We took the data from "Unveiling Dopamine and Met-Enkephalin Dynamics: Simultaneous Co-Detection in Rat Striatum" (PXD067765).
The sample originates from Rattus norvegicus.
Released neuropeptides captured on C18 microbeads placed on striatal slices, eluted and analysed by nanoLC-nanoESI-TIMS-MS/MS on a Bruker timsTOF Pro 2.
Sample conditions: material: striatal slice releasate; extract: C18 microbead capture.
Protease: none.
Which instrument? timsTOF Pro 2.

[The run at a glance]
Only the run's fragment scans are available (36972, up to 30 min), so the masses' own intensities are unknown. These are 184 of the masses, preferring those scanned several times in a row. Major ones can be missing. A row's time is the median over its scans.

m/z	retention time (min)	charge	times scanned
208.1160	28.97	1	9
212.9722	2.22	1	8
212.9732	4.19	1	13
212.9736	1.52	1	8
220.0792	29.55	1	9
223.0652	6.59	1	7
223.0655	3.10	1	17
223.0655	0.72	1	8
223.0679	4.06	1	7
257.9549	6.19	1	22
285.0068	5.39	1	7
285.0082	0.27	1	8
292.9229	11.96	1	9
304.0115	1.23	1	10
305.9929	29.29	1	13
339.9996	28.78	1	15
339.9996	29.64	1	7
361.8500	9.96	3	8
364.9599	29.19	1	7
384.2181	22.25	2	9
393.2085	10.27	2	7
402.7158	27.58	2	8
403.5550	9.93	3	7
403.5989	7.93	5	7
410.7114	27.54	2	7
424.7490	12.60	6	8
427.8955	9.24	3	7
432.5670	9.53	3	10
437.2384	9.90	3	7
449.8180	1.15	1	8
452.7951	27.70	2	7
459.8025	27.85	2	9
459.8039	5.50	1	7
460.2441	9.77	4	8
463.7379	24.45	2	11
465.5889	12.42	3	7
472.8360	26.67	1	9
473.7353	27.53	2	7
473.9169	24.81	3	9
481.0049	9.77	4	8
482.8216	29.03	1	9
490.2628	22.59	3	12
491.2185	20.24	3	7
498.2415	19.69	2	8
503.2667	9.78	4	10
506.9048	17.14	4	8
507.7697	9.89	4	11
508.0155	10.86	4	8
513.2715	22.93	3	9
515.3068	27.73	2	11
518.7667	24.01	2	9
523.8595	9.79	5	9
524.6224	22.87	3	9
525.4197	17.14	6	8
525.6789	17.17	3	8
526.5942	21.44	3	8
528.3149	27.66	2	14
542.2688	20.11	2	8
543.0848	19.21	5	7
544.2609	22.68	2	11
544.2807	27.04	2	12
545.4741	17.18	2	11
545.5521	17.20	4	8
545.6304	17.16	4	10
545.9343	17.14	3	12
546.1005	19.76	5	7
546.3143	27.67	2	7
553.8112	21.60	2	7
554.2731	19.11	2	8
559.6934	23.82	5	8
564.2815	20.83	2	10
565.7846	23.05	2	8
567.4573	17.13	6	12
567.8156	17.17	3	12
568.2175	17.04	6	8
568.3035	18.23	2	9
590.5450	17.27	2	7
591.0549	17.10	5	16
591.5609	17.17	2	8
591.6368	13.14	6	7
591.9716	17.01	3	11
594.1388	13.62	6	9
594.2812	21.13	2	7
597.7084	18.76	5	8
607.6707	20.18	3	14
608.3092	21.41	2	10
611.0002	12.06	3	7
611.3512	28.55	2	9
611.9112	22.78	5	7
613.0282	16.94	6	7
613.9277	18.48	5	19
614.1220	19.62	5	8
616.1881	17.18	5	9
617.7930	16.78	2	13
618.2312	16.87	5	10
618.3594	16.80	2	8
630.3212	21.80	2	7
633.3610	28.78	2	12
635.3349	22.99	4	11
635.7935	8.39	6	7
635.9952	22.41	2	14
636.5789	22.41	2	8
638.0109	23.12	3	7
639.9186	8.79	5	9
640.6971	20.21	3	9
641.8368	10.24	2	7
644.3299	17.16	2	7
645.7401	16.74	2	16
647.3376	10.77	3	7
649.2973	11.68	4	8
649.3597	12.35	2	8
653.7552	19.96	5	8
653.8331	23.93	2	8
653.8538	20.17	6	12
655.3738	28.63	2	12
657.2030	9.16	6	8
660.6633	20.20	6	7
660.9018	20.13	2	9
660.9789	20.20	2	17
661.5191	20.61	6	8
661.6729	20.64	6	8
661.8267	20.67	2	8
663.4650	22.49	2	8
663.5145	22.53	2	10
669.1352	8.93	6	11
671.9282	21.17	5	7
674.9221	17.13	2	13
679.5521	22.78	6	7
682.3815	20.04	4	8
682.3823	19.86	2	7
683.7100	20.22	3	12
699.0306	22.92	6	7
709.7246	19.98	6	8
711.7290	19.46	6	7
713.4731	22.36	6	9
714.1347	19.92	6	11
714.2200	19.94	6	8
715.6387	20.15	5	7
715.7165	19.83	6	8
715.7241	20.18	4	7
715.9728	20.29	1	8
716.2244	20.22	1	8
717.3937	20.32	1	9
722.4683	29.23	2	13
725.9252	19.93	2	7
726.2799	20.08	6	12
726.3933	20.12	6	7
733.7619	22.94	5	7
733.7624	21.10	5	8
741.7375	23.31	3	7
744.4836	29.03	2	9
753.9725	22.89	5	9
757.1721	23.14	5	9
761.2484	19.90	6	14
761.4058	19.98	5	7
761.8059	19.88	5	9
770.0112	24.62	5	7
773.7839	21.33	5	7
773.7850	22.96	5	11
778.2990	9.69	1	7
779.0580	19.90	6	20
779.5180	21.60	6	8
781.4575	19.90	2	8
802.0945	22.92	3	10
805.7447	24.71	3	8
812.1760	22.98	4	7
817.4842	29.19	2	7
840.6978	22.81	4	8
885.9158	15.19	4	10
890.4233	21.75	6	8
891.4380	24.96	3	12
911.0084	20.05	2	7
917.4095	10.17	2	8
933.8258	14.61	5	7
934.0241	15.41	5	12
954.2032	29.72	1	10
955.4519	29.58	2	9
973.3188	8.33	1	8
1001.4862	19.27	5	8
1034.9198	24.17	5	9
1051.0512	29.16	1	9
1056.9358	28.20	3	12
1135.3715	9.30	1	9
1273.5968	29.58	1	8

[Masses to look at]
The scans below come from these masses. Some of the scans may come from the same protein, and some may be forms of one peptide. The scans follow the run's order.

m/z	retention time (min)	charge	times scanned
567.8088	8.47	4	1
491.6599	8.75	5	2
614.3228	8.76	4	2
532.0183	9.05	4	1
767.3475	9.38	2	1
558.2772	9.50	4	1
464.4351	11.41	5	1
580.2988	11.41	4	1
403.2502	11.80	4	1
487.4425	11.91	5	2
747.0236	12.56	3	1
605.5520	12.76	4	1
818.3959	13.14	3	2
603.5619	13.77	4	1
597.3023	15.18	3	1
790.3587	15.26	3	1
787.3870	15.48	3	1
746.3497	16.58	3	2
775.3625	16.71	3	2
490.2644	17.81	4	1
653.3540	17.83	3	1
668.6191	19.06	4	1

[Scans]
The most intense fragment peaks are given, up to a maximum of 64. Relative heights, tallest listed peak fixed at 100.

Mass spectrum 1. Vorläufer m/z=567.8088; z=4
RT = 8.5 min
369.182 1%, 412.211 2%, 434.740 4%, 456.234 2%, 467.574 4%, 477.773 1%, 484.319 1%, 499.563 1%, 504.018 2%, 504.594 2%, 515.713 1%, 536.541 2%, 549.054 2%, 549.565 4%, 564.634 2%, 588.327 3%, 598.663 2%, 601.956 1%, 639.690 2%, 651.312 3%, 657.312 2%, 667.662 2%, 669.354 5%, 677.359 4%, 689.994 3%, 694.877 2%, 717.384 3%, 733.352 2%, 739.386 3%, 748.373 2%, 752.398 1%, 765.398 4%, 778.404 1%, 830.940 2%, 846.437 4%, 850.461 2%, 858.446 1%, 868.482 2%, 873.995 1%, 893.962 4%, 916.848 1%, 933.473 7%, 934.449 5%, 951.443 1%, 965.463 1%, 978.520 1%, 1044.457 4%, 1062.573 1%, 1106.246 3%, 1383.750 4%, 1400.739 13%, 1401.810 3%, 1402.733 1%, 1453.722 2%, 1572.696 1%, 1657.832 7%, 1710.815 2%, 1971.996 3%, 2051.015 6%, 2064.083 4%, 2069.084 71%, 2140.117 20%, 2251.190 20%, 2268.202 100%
Best hit: KAPGKEKEPELKSETRQQKG
Posterior probability: 99%
Fragment annotation: 412.21: int PGKE, 434.74: b8++, 467.57: y12+++, 669.35: int PGKEKE, 717.38: y6, 765.40: y13++, 846.44: y7, 850.46: b8-H2O, 868.48: b8, 893.96: y15++, 933.47: y8, 1383.75: y12-NH3, 1400.74: y12, 1657.83: y14, 1972.00: y17, 2051.02: y18-H2O, 2069.08: y18, 2140.12: y19, 2268.20: prec

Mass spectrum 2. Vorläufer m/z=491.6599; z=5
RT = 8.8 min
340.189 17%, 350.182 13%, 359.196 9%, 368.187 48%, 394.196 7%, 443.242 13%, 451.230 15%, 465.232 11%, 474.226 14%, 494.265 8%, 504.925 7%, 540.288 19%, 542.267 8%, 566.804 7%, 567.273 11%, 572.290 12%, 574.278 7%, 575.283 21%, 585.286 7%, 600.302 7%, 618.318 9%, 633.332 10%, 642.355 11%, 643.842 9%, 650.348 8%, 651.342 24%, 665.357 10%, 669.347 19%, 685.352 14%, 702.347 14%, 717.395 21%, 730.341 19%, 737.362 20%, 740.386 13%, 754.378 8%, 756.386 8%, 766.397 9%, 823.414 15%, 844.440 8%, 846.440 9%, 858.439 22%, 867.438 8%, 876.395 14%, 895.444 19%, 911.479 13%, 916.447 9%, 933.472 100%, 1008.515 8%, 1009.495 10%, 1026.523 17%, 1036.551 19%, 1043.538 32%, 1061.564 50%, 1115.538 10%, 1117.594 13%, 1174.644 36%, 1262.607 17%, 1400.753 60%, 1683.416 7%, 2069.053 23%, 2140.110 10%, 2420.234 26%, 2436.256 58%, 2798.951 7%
Relative to scan 1, this peptide measures about 186.06 Da heavier. Recurring here: that scan's y6, y7, y8, y12, y18 and y19.
Best hit: EGKAPGKEKEPELKSETRQQKG
Posterior probability: 90%
Fragment annotation: 340.19: int PEL, 359.20: y6++, 368.19: b4-H2O, 465.23: b13+++, 474.23: int SETR, 540.29: b6, 643.84: y11-NH3++, 650.35: b7-H2O, 651.34: b7-NH3, 669.35: int PGKEKE, 717.40: y6, 756.39: y13-H2O++, 846.44: y7, 911.48: b17-NH3++, 916.45: y8-NH3, 933.47: y8, 1026.52: y18-NH3++, 1036.55: b10-H2O, 1043.54: y9-H2O, 1061.56: y9, 1117.59: b20-NH3++, 1174.64: y10, 1262.61: b12-H2O, 1400.75: y12, 2069.05: y18, 2140.11: y19

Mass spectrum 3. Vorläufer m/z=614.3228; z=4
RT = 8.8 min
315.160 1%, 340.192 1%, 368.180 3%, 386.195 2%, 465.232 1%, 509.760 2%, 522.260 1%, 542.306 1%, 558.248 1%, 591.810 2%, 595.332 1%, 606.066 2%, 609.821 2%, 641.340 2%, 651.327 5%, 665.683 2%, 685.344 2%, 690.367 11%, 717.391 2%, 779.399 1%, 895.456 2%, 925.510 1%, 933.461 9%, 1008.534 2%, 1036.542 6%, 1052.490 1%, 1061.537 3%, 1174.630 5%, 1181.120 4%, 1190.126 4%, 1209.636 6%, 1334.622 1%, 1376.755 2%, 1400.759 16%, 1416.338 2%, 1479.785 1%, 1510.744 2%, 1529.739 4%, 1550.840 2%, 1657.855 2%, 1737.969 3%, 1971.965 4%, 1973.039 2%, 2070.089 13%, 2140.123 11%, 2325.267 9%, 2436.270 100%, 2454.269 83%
Same neutral mass as scan 2, in a different charge state and at about the same time. Shared peaks include scan 2's b13+++, y6, y8, y10, y12 and y19.
Best hit: EGKAPGKEKEPELKSETRQQKG
Posterior probability: 99%
Fragment annotation: 315.16: b3, 368.18: b4-H2O, 386.20: b4, 465.23: b13+++, 522.26: b6-H2O, 609.82: prec-H2O++++, 651.33: b7-NH3, 665.68: b18+++, 690.37: y18+++, 717.39: y6, 779.40: b8-H2O, 925.51: b9, 933.46: y8, 1036.54: b10-H2O, 1061.54: y9, 1174.63: y10, 1181.12: b21-H2O++, 1190.13: b21++, 1400.76: y12, 1529.74: y13, 1657.86: y14, 1971.97: y17, 2140.12: y19, 2325.27: y21, 2454.27: prec

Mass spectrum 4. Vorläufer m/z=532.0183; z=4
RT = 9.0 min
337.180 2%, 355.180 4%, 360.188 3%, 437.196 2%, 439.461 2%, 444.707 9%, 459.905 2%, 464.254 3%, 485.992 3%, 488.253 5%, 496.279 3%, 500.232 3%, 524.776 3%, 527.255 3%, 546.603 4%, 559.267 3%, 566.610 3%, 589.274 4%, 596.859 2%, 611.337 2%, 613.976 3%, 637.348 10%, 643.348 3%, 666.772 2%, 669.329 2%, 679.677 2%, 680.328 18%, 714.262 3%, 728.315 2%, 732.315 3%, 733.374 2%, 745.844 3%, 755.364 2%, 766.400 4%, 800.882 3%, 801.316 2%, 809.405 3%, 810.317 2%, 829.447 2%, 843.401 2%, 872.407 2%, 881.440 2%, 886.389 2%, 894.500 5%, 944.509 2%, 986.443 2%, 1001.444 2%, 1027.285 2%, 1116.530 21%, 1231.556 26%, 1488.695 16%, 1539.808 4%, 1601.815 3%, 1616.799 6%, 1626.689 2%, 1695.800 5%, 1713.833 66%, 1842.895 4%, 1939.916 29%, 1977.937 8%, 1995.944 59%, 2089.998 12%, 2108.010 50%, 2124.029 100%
Best hit: KGPEPKEKDLDREDQGQR
Posterior probability: 99%
Fragment annotation: 337.18: b9+++, 360.19: y3, 444.71: y7++, 488.25: y4, 546.60: b14+++, 589.27: b15+++, 637.35: b6, 680.33: y11++, 732.32: y6, 766.40: b7, 894.50: b8, 986.44: y8-NH3, 1116.53: y9, 1231.56: y10, 1488.70: y12, 1616.80: y13, 1695.80: y14-H2O, 1713.83: y14, 1842.90: y15, 1939.92: y16

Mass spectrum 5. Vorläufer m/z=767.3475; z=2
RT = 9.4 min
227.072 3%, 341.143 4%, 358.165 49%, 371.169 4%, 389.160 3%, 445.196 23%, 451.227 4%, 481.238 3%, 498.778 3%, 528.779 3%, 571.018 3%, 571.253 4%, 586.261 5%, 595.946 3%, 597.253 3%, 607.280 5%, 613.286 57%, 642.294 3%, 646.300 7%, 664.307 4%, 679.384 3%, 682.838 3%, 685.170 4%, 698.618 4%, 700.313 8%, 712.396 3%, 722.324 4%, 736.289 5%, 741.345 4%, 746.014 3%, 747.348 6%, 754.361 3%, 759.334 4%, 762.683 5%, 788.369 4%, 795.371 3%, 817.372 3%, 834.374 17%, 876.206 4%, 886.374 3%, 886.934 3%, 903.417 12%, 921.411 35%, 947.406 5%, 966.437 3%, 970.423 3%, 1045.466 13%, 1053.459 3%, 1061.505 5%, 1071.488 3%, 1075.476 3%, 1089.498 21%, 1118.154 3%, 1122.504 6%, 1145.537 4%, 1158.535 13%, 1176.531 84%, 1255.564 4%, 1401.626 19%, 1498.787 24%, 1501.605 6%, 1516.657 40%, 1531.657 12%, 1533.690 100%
Best hit: TSAEKETSSPASPQN
Posterior probability: 99%
Fragment annotation: 341.14: y3-NH3, 358.17: y3, 389.16: b4, 445.20: y4, 481.24: int PASPQ, 613.29: y6, 646.30: b6, 664.31: y13-H2O++, 700.31: y7, 747.35: b7, 817.37: b8-NH3, 834.37: b8, 903.42: b9-H2O, 921.41: b9, 1061.51: a11, 1071.49: b11-H2O, 1089.50: b11, 1145.54: y11, 1158.54: b12-H2O, 1176.53: b12, 1255.56: b13-H2O, 1401.63: b14, 1533.69: prec

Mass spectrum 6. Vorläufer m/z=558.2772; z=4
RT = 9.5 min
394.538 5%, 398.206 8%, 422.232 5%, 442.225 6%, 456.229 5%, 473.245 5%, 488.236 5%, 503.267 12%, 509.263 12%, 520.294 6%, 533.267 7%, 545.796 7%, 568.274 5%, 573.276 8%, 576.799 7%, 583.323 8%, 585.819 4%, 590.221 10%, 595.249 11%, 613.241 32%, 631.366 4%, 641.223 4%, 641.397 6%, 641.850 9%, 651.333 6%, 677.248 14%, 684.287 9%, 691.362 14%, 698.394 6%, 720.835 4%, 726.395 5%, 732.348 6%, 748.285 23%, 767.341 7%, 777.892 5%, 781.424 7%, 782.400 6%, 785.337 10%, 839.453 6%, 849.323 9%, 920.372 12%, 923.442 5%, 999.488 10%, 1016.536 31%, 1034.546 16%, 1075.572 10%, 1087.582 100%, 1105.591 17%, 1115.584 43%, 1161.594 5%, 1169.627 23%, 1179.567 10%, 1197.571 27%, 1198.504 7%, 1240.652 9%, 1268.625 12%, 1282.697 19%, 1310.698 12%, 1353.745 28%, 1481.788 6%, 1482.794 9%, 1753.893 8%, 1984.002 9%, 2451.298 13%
Best hit: unidentified

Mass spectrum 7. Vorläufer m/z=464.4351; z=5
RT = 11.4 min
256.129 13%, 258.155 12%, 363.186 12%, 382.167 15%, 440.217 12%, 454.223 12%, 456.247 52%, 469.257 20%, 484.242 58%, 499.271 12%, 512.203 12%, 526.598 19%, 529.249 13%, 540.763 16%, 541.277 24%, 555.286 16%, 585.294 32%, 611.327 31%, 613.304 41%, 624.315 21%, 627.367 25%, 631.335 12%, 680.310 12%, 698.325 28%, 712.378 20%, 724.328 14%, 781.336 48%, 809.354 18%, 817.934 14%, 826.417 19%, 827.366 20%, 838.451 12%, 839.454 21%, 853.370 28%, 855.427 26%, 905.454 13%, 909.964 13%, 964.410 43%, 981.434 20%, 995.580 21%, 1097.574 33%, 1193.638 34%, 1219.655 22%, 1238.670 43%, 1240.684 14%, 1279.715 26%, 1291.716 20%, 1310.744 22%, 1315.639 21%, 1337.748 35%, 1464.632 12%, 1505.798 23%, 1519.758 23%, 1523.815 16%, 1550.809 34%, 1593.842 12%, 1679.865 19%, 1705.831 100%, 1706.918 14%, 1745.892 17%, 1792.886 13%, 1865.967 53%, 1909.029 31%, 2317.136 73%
Best hit: RTPEEKDRILVQEDRAPEH
Posterior probability: 99%
Fragment annotation: 258.16: b2, 382.17: y3, 440.22: int DRAP, 456.25: a4, 484.24: b4, 526.60: y13+++, 540.76: y9++, 585.29: a5, 611.33: b10-NH3++, 613.30: b5, 724.33: y6, 853.37: y7, 855.43: b14++, 964.41: y8-NH3, 981.43: y8, 1238.67: b10, 1337.75: b11, 1705.83: y14, 1865.97: b15

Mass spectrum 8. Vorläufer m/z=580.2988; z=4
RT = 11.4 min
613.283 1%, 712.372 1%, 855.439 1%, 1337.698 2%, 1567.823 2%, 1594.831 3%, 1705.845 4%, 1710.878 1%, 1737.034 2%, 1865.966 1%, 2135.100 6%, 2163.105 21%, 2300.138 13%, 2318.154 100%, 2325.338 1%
The same neutral mass as scan 7, in a different charge state and at about the same time. Shared peaks include scan 7's b14++, b15 and y14.
Best hit: RTPEEKDRILVQEDRAPEH
Posterior probability: 90%
Fragment annotation: 613.28: b5, 855.44: b14++, 1337.70: b11, 1594.83: b13, 1705.85: y14, 1865.97: b15, 2135.10: a18, 2163.11: b18, 2318.15: prec

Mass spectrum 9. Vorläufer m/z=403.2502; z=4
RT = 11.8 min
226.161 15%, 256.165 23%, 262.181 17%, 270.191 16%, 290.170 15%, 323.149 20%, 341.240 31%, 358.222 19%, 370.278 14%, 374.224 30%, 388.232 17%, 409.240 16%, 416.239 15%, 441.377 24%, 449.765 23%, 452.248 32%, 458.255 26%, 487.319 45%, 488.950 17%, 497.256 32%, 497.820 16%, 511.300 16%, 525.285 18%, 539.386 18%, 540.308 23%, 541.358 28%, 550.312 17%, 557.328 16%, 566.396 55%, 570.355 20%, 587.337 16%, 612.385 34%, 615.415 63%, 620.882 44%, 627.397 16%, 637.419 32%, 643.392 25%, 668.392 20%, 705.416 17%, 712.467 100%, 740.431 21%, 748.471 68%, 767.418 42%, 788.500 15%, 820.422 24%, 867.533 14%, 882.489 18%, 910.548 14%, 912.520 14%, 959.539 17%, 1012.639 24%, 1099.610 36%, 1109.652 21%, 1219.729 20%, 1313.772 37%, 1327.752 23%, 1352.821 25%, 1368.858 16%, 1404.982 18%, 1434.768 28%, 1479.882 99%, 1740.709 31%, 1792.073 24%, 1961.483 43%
Best hit: unknown

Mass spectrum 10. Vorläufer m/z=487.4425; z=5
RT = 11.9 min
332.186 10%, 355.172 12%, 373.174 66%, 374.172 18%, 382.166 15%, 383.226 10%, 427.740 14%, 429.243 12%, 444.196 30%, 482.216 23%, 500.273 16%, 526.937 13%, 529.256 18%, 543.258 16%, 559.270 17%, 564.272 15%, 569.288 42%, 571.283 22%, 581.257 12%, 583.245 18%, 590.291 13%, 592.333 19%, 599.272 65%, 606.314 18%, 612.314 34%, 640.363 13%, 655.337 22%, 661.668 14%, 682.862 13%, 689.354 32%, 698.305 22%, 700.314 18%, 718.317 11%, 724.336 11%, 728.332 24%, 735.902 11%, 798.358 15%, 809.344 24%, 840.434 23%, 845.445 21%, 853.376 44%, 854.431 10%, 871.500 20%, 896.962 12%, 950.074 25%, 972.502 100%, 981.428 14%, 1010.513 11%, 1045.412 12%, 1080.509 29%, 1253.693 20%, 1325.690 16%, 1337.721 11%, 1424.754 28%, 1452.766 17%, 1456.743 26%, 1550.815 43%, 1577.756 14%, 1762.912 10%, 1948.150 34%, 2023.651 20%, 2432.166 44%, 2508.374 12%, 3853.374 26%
Against scan 7, the neutral mass is about 115.04 Da heavier. Shared peaks include that scan's y3, y6, y7 and y8. Moved by the same mass: that scan's b4 to 599.27 (b5 here), b5 to 728.33 (b6 here), b11 to 1452.77 (b12 here).
Best hit: DRTPEEKDRILVQEDRAPEH
Posterior probability: 99%
Fragment annotation: 355.17: b3-H2O, 373.17: b3, 374.17: b3 M+1, 382.17: y3, 482.22: y8-H2O++, 564.27: b9++, 569.29: y14+++, 571.28: a5, 581.26: b5-H2O, 599.27: b5, 612.31: y15+++, 655.34: y16+++, 700.31: a6, 724.34: y6, 728.33: b6, 853.38: y7, 981.43: y8, 1080.51: y9, 1452.77: b12, 1577.76: y13

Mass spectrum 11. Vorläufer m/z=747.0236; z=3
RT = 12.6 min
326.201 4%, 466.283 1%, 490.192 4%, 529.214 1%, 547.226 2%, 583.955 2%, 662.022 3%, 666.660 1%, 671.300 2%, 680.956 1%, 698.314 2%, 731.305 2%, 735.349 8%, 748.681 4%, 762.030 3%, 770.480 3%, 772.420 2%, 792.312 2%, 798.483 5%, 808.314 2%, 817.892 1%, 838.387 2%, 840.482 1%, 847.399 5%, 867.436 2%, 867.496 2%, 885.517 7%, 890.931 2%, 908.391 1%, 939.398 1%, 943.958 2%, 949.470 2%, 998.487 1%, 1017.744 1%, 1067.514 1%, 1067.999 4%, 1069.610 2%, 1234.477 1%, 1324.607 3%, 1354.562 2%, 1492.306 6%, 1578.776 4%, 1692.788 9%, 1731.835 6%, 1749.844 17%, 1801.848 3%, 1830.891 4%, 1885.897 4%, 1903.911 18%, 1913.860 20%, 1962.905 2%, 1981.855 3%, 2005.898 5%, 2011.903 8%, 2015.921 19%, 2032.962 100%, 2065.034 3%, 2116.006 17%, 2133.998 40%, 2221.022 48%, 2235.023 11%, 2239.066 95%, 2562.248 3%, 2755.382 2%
Best hit: KKPSPFLSPSGDHEANGPGETS
Posterior probability: 90%
Fragment annotation: 529.21: y6-H2O, 547.23: y6, 770.48: a7, 798.48: b7, 838.39: b16-NH3++, 867.50: b8-H2O, 885.52: b8, 943.96: b19-NH3++, 1067.51: b21++, 1069.61: b10, 1354.56: y14, 1578.78: b15, 1692.79: b16, 1731.84: b17-H2O, 1749.84: b17, 1885.90: b19-H2O, 1903.91: b19, 2015.92: b20-NH3, 2032.96: b20, 2116.01: b21-H2O, 2134.00: b21, 2239.07: prec

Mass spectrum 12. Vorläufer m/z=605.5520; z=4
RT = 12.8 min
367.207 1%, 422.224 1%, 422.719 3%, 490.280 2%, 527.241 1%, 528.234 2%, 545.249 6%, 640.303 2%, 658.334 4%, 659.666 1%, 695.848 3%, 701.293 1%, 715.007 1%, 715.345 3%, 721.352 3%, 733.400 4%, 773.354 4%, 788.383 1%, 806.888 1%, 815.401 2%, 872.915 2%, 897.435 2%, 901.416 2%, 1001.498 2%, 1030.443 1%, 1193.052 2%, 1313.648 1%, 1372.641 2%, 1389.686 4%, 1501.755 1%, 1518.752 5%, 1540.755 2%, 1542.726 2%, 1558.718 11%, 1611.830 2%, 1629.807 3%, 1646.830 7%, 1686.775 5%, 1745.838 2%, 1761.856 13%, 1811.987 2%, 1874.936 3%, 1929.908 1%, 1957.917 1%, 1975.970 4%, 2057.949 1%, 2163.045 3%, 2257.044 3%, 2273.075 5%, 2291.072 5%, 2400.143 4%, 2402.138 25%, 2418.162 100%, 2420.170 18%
Best hit: KEGETLDQEARTAEQKDETLK
Posterior probability: 99%
Fragment annotation: 367.21: y6++, 422.22: y7-H2O++, 422.72: y7-NH3++, 490.28: y4, 527.24: b5-H2O, 528.23: b5-NH3, 545.25: b5, 658.33: b6, 715.35: b13++, 721.35: y19+++, 733.40: y6, 773.35: b7, 815.40: y14-NH3++, 872.92: y15-NH3++, 901.42: b8, 1030.44: b9, 1389.69: y12, 1501.76: y13-NH3, 1518.75: y13, 1558.72: b14, 1629.81: y14-NH3, 1646.83: y14, 1686.78: b15, 1761.86: y15, 1874.94: y16, 1929.91: b17, 1957.92: y17-H2O, 1975.97: y17, 2273.08: b20, 2291.07: y20

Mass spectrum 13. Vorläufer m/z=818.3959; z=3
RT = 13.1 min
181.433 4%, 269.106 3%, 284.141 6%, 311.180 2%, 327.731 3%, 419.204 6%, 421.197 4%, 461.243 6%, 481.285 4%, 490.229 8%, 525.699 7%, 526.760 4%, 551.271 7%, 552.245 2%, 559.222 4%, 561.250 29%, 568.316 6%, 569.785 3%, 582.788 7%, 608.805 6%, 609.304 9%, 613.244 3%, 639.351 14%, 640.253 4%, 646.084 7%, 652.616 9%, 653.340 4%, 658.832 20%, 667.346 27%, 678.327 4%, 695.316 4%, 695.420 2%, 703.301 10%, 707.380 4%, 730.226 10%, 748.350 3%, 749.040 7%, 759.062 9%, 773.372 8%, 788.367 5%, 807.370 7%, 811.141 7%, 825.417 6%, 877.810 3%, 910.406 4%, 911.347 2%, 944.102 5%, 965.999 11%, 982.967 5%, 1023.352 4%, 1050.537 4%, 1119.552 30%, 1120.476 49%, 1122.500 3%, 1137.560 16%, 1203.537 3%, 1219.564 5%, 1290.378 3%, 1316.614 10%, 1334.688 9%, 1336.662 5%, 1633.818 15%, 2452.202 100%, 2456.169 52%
Best hit: QRVPSAPGQESPVPDTESTAPM(+15.99)R
Posterior probability: 99%
Fragment annotation: 311.18: b6-H2O++, 419.20: y3, 461.24: b9++, 481.29: b4, 490.23: y4, 551.27: b5-NH3, 552.25: y10-NH3++, 568.32: b5, 608.81: b12-H2O++, 609.30: b12-NH3++, 639.35: b6, 658.83: y12++, 667.35: b13++, 678.33: y6, 707.38: b14-NH3++, 773.37: b15++, 807.37: y7, 1050.54: b10, 1119.55: b11-H2O, 1120.48: y10, 1137.56: b11, 1219.56: y11, 1316.61: y12

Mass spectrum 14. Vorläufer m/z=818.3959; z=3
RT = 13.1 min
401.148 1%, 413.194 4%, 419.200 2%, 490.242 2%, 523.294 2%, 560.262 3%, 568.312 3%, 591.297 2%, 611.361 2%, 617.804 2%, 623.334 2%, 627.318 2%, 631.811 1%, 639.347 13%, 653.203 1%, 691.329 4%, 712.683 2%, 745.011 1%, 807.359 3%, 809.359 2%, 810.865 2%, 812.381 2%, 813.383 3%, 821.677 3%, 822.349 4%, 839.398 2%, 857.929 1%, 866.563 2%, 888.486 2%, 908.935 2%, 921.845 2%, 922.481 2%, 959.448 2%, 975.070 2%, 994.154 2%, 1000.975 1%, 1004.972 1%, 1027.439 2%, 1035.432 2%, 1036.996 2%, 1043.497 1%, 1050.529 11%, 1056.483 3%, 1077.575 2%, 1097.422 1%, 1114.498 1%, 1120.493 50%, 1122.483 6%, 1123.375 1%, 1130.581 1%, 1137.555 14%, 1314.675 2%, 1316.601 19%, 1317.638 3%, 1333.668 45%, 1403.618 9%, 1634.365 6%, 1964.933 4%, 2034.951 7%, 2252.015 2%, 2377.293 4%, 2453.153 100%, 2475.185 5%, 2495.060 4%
Same precursor as scan 13 and at about the same time. Recurring here: scan 13's b5, b6, b10, b11, y3, y7, y10 and y12.
Best hit: QRVPSAPGQESPVPDTESTAPM(+15.99)R
Posterior probability: 90%
Fragment annotation: 413.19: int ESPV, 419.20: y3, 490.24: y4, 560.26: b11-H2O++, 568.31: b5, 591.30: y5, 611.36: a6, 617.80: b12++, 639.35: b6, 807.36: y7, 812.38: prec-H2O+++, 822.35: y15-NH3++, 1050.53: b10, 1056.48: y10-CH4SO, 1120.49: y10, 1137.56: b11, 1316.60: y12, 1333.67: b13, 1403.62: y13, 2034.95: b20, 2453.15: prec

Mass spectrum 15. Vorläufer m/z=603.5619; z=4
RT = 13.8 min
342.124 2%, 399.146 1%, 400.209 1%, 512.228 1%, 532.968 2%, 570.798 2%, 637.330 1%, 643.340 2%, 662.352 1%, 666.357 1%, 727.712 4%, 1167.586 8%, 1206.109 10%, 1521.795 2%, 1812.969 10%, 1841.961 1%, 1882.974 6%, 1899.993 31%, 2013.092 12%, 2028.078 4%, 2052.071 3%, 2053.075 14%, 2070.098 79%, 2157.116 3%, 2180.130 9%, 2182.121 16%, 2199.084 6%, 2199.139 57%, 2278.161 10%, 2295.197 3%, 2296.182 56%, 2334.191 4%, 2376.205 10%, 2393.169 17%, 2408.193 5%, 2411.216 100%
Best hit: DPEGLSSESGRVERLREKGRPG
Posterior probability: 90%
Fragment annotation: 342.12: b3, 399.15: b4, 512.23: b5, 532.97: y14+++, 643.34: y6, 1206.11: prec++, 1812.97: y16, 1882.97: y17-NH3, 1899.99: y17, 2013.09: y18, 2052.07: y19-H2O, 2053.08: y19-NH3, 2070.10: y19, 2182.12: y20-NH3, 2199.14: y20, 2278.16: y21-H2O, 2296.18: y21, 2411.22: prec

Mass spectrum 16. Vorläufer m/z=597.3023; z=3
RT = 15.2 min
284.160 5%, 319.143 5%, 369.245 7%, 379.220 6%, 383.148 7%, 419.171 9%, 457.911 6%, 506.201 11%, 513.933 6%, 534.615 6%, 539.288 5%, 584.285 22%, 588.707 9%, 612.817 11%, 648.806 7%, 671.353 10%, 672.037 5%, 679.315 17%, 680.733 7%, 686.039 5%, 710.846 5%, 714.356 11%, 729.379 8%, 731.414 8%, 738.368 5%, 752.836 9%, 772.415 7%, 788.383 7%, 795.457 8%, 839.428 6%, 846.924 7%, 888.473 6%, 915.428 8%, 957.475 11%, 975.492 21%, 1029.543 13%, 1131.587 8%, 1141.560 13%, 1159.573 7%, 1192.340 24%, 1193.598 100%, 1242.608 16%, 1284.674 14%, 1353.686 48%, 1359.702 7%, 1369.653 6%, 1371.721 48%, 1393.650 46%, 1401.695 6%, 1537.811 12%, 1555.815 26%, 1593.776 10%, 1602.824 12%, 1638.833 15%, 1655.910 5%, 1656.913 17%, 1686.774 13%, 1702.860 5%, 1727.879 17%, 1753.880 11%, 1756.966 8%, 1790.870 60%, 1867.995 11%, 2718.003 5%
Best hit: PVSIPEPHRATVSPSTD
Posterior probability: 99%
Fragment annotation: 284.16: b3, 379.22: b4-H2O, 419.17: y4, 506.20: y5, 584.29: y11++, 648.81: y12++, 788.38: y15-H2O++, 839.43: b8-H2O, 846.92: y16++, 915.43: y9-H2O, 1284.67: b12, 1353.69: b13-H2O, 1371.72: b13, 1393.65: y13, 1537.81: b15-H2O, 1555.82: b15, 1593.78: y15, 1638.83: b16-H2O

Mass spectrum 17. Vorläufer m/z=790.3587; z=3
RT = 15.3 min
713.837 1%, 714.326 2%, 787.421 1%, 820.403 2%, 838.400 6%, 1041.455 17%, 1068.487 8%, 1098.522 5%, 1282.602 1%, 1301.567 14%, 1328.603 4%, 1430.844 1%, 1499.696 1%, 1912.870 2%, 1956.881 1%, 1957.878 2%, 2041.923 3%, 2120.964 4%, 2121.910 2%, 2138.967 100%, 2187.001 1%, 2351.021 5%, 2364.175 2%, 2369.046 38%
Best hit: TEPEQREPTPYPDERSFQY
Posterior probability: 90%
Fragment annotation: 1041.46: y8, 1068.49: b9, 1301.57: y10, 1328.60: b11, 1499.70: y12, 1912.87: b16, 2041.92: y16, 2120.96: y17-H2O, 2121.91: y17-NH3, 2138.97: y17, 2369.05: prec

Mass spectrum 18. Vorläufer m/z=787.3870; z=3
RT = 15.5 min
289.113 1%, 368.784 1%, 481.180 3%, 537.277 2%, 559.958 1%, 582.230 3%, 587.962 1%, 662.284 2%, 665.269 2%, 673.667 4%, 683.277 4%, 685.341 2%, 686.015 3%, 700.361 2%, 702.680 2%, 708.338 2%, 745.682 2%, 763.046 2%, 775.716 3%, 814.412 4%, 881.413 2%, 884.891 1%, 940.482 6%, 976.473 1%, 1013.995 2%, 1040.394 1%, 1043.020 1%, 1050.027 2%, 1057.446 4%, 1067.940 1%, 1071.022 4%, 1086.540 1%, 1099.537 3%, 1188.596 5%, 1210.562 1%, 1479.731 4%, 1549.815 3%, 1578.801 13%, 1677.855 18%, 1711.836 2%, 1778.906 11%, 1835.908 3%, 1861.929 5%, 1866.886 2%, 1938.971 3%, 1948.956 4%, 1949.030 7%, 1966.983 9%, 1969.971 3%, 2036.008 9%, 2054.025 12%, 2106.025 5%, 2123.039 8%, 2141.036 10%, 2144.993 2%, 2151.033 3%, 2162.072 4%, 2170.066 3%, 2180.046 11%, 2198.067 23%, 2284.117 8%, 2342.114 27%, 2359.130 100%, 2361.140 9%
Best hit: (+42.01)-SALRRKFGDDYQVVTTSSSGSG
Posterior probability: 99%
Fragment annotation: 289.11: y4-H2O, 481.18: y6, 582.23: y7, 665.27: y8-H2O, 683.28: y8, 881.41: y10, 940.48: b16++, 1071.02: b19++, 1099.54: b20++, 1188.60: b10, 1479.73: b12, 1578.80: b13, 1677.86: b14, 1778.91: b15, 1861.93: b16-H2O, 1938.97: a17, 1948.96: b17-H2O, 1966.98: b17, 2036.01: b18-H2O, 2054.03: b18, 2123.04: b19-H2O, 2141.04: b19, 2170.07: a20, 2180.05: b20-H2O, 2198.07: b20

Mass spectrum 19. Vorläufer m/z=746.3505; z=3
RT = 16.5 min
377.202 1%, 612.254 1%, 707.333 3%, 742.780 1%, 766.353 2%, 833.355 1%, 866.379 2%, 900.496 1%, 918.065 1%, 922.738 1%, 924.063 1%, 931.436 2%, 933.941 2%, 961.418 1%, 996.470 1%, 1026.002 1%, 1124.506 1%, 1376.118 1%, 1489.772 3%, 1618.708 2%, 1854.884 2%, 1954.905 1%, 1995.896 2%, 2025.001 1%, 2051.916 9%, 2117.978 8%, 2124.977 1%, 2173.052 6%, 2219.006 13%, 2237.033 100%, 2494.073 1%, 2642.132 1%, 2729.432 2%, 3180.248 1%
Best hit: (+42.01)-AKEGVEKAEETEQM(+15.99)IEKET
Posterior probability: 90%
Fragment annotation: 377.20: y3, 766.35: y6, 933.94: y16++, 1124.51: y9, 1618.71: b14, 1995.90: y17, 2117.98: b18, 2237.03: prec

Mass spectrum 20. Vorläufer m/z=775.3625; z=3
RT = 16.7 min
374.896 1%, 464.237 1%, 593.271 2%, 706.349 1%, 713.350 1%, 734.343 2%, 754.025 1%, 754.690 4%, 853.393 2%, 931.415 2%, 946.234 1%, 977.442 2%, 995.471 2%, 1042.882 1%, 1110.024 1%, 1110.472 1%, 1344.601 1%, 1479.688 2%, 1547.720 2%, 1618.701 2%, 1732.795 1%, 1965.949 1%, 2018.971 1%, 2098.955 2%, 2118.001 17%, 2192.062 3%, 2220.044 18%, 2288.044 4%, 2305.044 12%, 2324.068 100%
Relative to scan 19, the neutral mass is about 87.04 Da heavier. Recurring here: that scan's b14 and b18. Shifted by that mass, divided by the ion's charge: scan 19's y3 to 464.24 (y4 here), y6 to 853.39 (y7 here), y16++ to 977.44 (y17++ here).
Best hit: (+42.01)-AKEGVEKAEETEQM(+15.99)IEKETS
Posterior probability: 90%
Fragment annotation: 464.24: y4, 593.27: y5, 706.35: y6, 754.03: prec-CH4SO+++, 853.39: y7, 977.44: y17++, 1110.02: b19++, 1110.47: y9, 1618.70: b14, 2118.00: b18, 2324.07: prec

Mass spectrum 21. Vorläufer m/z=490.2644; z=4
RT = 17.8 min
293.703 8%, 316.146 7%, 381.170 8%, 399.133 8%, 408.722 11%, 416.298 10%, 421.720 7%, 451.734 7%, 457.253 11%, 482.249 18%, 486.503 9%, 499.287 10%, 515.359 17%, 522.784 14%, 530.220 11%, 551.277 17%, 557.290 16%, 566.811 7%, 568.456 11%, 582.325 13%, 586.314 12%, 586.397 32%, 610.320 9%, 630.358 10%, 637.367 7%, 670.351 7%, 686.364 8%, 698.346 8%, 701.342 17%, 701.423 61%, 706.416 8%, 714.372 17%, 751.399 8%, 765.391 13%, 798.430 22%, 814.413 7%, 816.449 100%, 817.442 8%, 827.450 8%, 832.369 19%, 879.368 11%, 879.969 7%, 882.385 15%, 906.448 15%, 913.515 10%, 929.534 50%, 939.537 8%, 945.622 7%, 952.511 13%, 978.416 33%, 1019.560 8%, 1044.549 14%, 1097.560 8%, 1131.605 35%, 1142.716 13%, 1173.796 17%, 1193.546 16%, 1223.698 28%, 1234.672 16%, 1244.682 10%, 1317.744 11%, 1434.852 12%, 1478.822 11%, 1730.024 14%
Best hit: SQLKEQISDIDDAVRKL
Posterior probability: 99%
Fragment annotation: 293.70: y5++, 316.15: int ISD, 408.72: y7++, 416.30: y3, 499.29: int QLKE, 515.36: y4, 522.78: y9++, 557.29: y10-H2O++, 586.31: b5, 586.40: y5, 701.42: y6, 714.37: b6, 751.40: y13++, 798.43: y7-H2O, 816.45: y7, 817.44: y7 M+1, 827.45: b7, 929.53: y8, 1044.55: y9, 1131.61: y10, 1244.68: y11

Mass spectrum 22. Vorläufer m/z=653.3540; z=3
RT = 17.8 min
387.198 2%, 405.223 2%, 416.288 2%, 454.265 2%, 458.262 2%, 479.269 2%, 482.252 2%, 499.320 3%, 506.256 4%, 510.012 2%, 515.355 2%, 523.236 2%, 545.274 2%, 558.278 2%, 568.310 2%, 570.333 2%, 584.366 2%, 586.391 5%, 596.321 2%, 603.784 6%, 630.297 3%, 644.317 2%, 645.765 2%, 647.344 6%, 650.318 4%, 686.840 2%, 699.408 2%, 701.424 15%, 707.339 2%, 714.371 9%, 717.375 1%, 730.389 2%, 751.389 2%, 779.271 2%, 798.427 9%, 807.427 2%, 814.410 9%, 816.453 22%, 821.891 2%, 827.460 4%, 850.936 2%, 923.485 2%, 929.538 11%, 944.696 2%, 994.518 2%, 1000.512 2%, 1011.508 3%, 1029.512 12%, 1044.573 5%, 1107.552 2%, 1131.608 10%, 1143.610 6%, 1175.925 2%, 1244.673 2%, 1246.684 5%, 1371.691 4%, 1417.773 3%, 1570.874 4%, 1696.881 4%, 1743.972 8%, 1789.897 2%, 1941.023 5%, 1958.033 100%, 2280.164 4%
The same neutral mass as scan 21, in a different charge state and at about the same time. The peaks in common include scan 21's y4, y5, y6, y7, y8, y10, y11 and y13++.
Best hit: SQLKEQISDIDDAVRKL
Posterior probability: 99%
Fragment annotation: 405.22: b7-H2O++, 416.29: y3, 506.26: b9-H2O++, 515.36: y4, 568.31: b5-H2O, 586.39: y5, 647.34: prec-H2O+++, 686.84: b12++, 701.42: y6, 714.37: b6, 751.39: y13++, 798.43: y7-H2O, 816.45: y7, 827.46: b7, 929.54: y8, 1011.51: b9-H2O, 1029.51: b9, 1044.57: y9, 1131.61: y10, 1244.67: y11, 1958.03: prec

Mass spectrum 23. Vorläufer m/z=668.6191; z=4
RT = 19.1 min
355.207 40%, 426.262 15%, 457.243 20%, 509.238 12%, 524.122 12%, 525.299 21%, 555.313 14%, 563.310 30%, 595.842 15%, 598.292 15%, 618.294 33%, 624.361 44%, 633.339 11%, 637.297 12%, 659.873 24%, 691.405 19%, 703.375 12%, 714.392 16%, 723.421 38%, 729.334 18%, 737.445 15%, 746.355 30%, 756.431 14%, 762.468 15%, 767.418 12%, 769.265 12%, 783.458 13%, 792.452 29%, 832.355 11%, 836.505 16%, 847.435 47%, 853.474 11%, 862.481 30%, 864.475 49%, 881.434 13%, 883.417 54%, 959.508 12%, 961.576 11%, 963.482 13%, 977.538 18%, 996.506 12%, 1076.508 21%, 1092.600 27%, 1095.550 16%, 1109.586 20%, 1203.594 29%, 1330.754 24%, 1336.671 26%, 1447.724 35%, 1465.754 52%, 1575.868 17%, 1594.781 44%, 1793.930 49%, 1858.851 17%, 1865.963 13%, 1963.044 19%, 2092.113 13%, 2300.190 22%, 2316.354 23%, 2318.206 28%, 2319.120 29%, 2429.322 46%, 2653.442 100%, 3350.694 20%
Best hit: QILPEKVAVVEQDLIIHQKDGALD
Posterior probability: 90%
Fragment annotation: 355.21: b6++, 509.24: int HQKD, 525.30: int PEKVA, 555.31: y10++, 563.31: b5-H2O, 618.29: y6, 624.36: int PEKVAV, 691.41: b6-H2O, 729.33: y7-NH3, 746.36: y7, 847.44: y15++, 862.48: b8-NH3, 883.42: y8, 961.58: b9-NH3, 996.51: y9, 1109.59: y10, 1447.72: y13-H2O, 1465.75: y13, 1594.78: y14, 1963.04: y18, 2300.19: y21-NH3

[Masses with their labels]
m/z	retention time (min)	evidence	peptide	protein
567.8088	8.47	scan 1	KAPGKEKEPELKSETRQQKG	Map1a
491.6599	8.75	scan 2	EGKAPGKEKEPELKSETRQQKG	Map1a
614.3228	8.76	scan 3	EGKAPGKEKEPELKSETRQQKG	Map1a
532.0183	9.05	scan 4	KGPEPKEKDLDREDQGQR	Map1a
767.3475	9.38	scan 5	TSAEKETSSPASPQN	Map1a
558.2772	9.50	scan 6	unknown	-
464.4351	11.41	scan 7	RTPEEKDRILVQEDRAPEH	Map1a
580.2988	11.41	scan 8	RTPEEKDRILVQEDRAPEH	Map1a
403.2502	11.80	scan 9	unknown	-
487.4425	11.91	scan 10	DRTPEEKDRILVQEDRAPEH	Map1a
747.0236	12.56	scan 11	KKPSPFLSPSGDHEANGPGETS	Map1a
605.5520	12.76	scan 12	KEGETLDQEARTAEQKDETLK	Map1a
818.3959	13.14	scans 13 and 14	QRVPSAPGQESPVPDTESTAPM(+15.99)R	Map1a
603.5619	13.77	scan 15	DPEGLSSESGRVERLREKGRPG	Map1a
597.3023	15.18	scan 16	PVSIPEPHRATVSPSTD	Map1a
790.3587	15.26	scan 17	TEPEQREPTPYPDERSFQY	Map1a
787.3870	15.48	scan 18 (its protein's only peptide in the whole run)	(+42.01)-SALRRKFGDDYQVVTTSSSGSG	Kcnj3 (rests on one peptide)
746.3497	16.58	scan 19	(+42.01)-AKEGVEKAEETEQM(+15.99)IEKET	Vat1l
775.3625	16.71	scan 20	(+42.01)-AKEGVEKAEETEQM(+15.99)IEKETS	Vat1l
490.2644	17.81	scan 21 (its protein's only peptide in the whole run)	SQLKEQISDIDDAVRKL	Sub1 (rests on one peptide)
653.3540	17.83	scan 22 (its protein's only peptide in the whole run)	SQLKEQISDIDDAVRKL	Sub1 (rests on one peptide)
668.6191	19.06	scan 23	QILPEKVAVVEQDLIIHQKDGALD	Map1a

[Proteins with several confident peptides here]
- Scans 1, 2, 3, 4, 5, 7, 8, 10, 11, 12, 13, 14, 15, 16, 17 and 23: 13 peptides of Microtubule-associated protein 1A (Map1a, P34926). These scans cover residues 1240-1256, 1318-1363, 1394-1411, 1458-1477, 1520-1540, 1774-1796, 1915-1933, 1977-1991, 2320-2341 and 2556-2577 of its 2774 residues.
- Scans 19 and 20: 2 peptides of Vesicle amine transport 1-like (Vat1l, M0R3N4). These scans cover residues 2-21 of its 417 residues.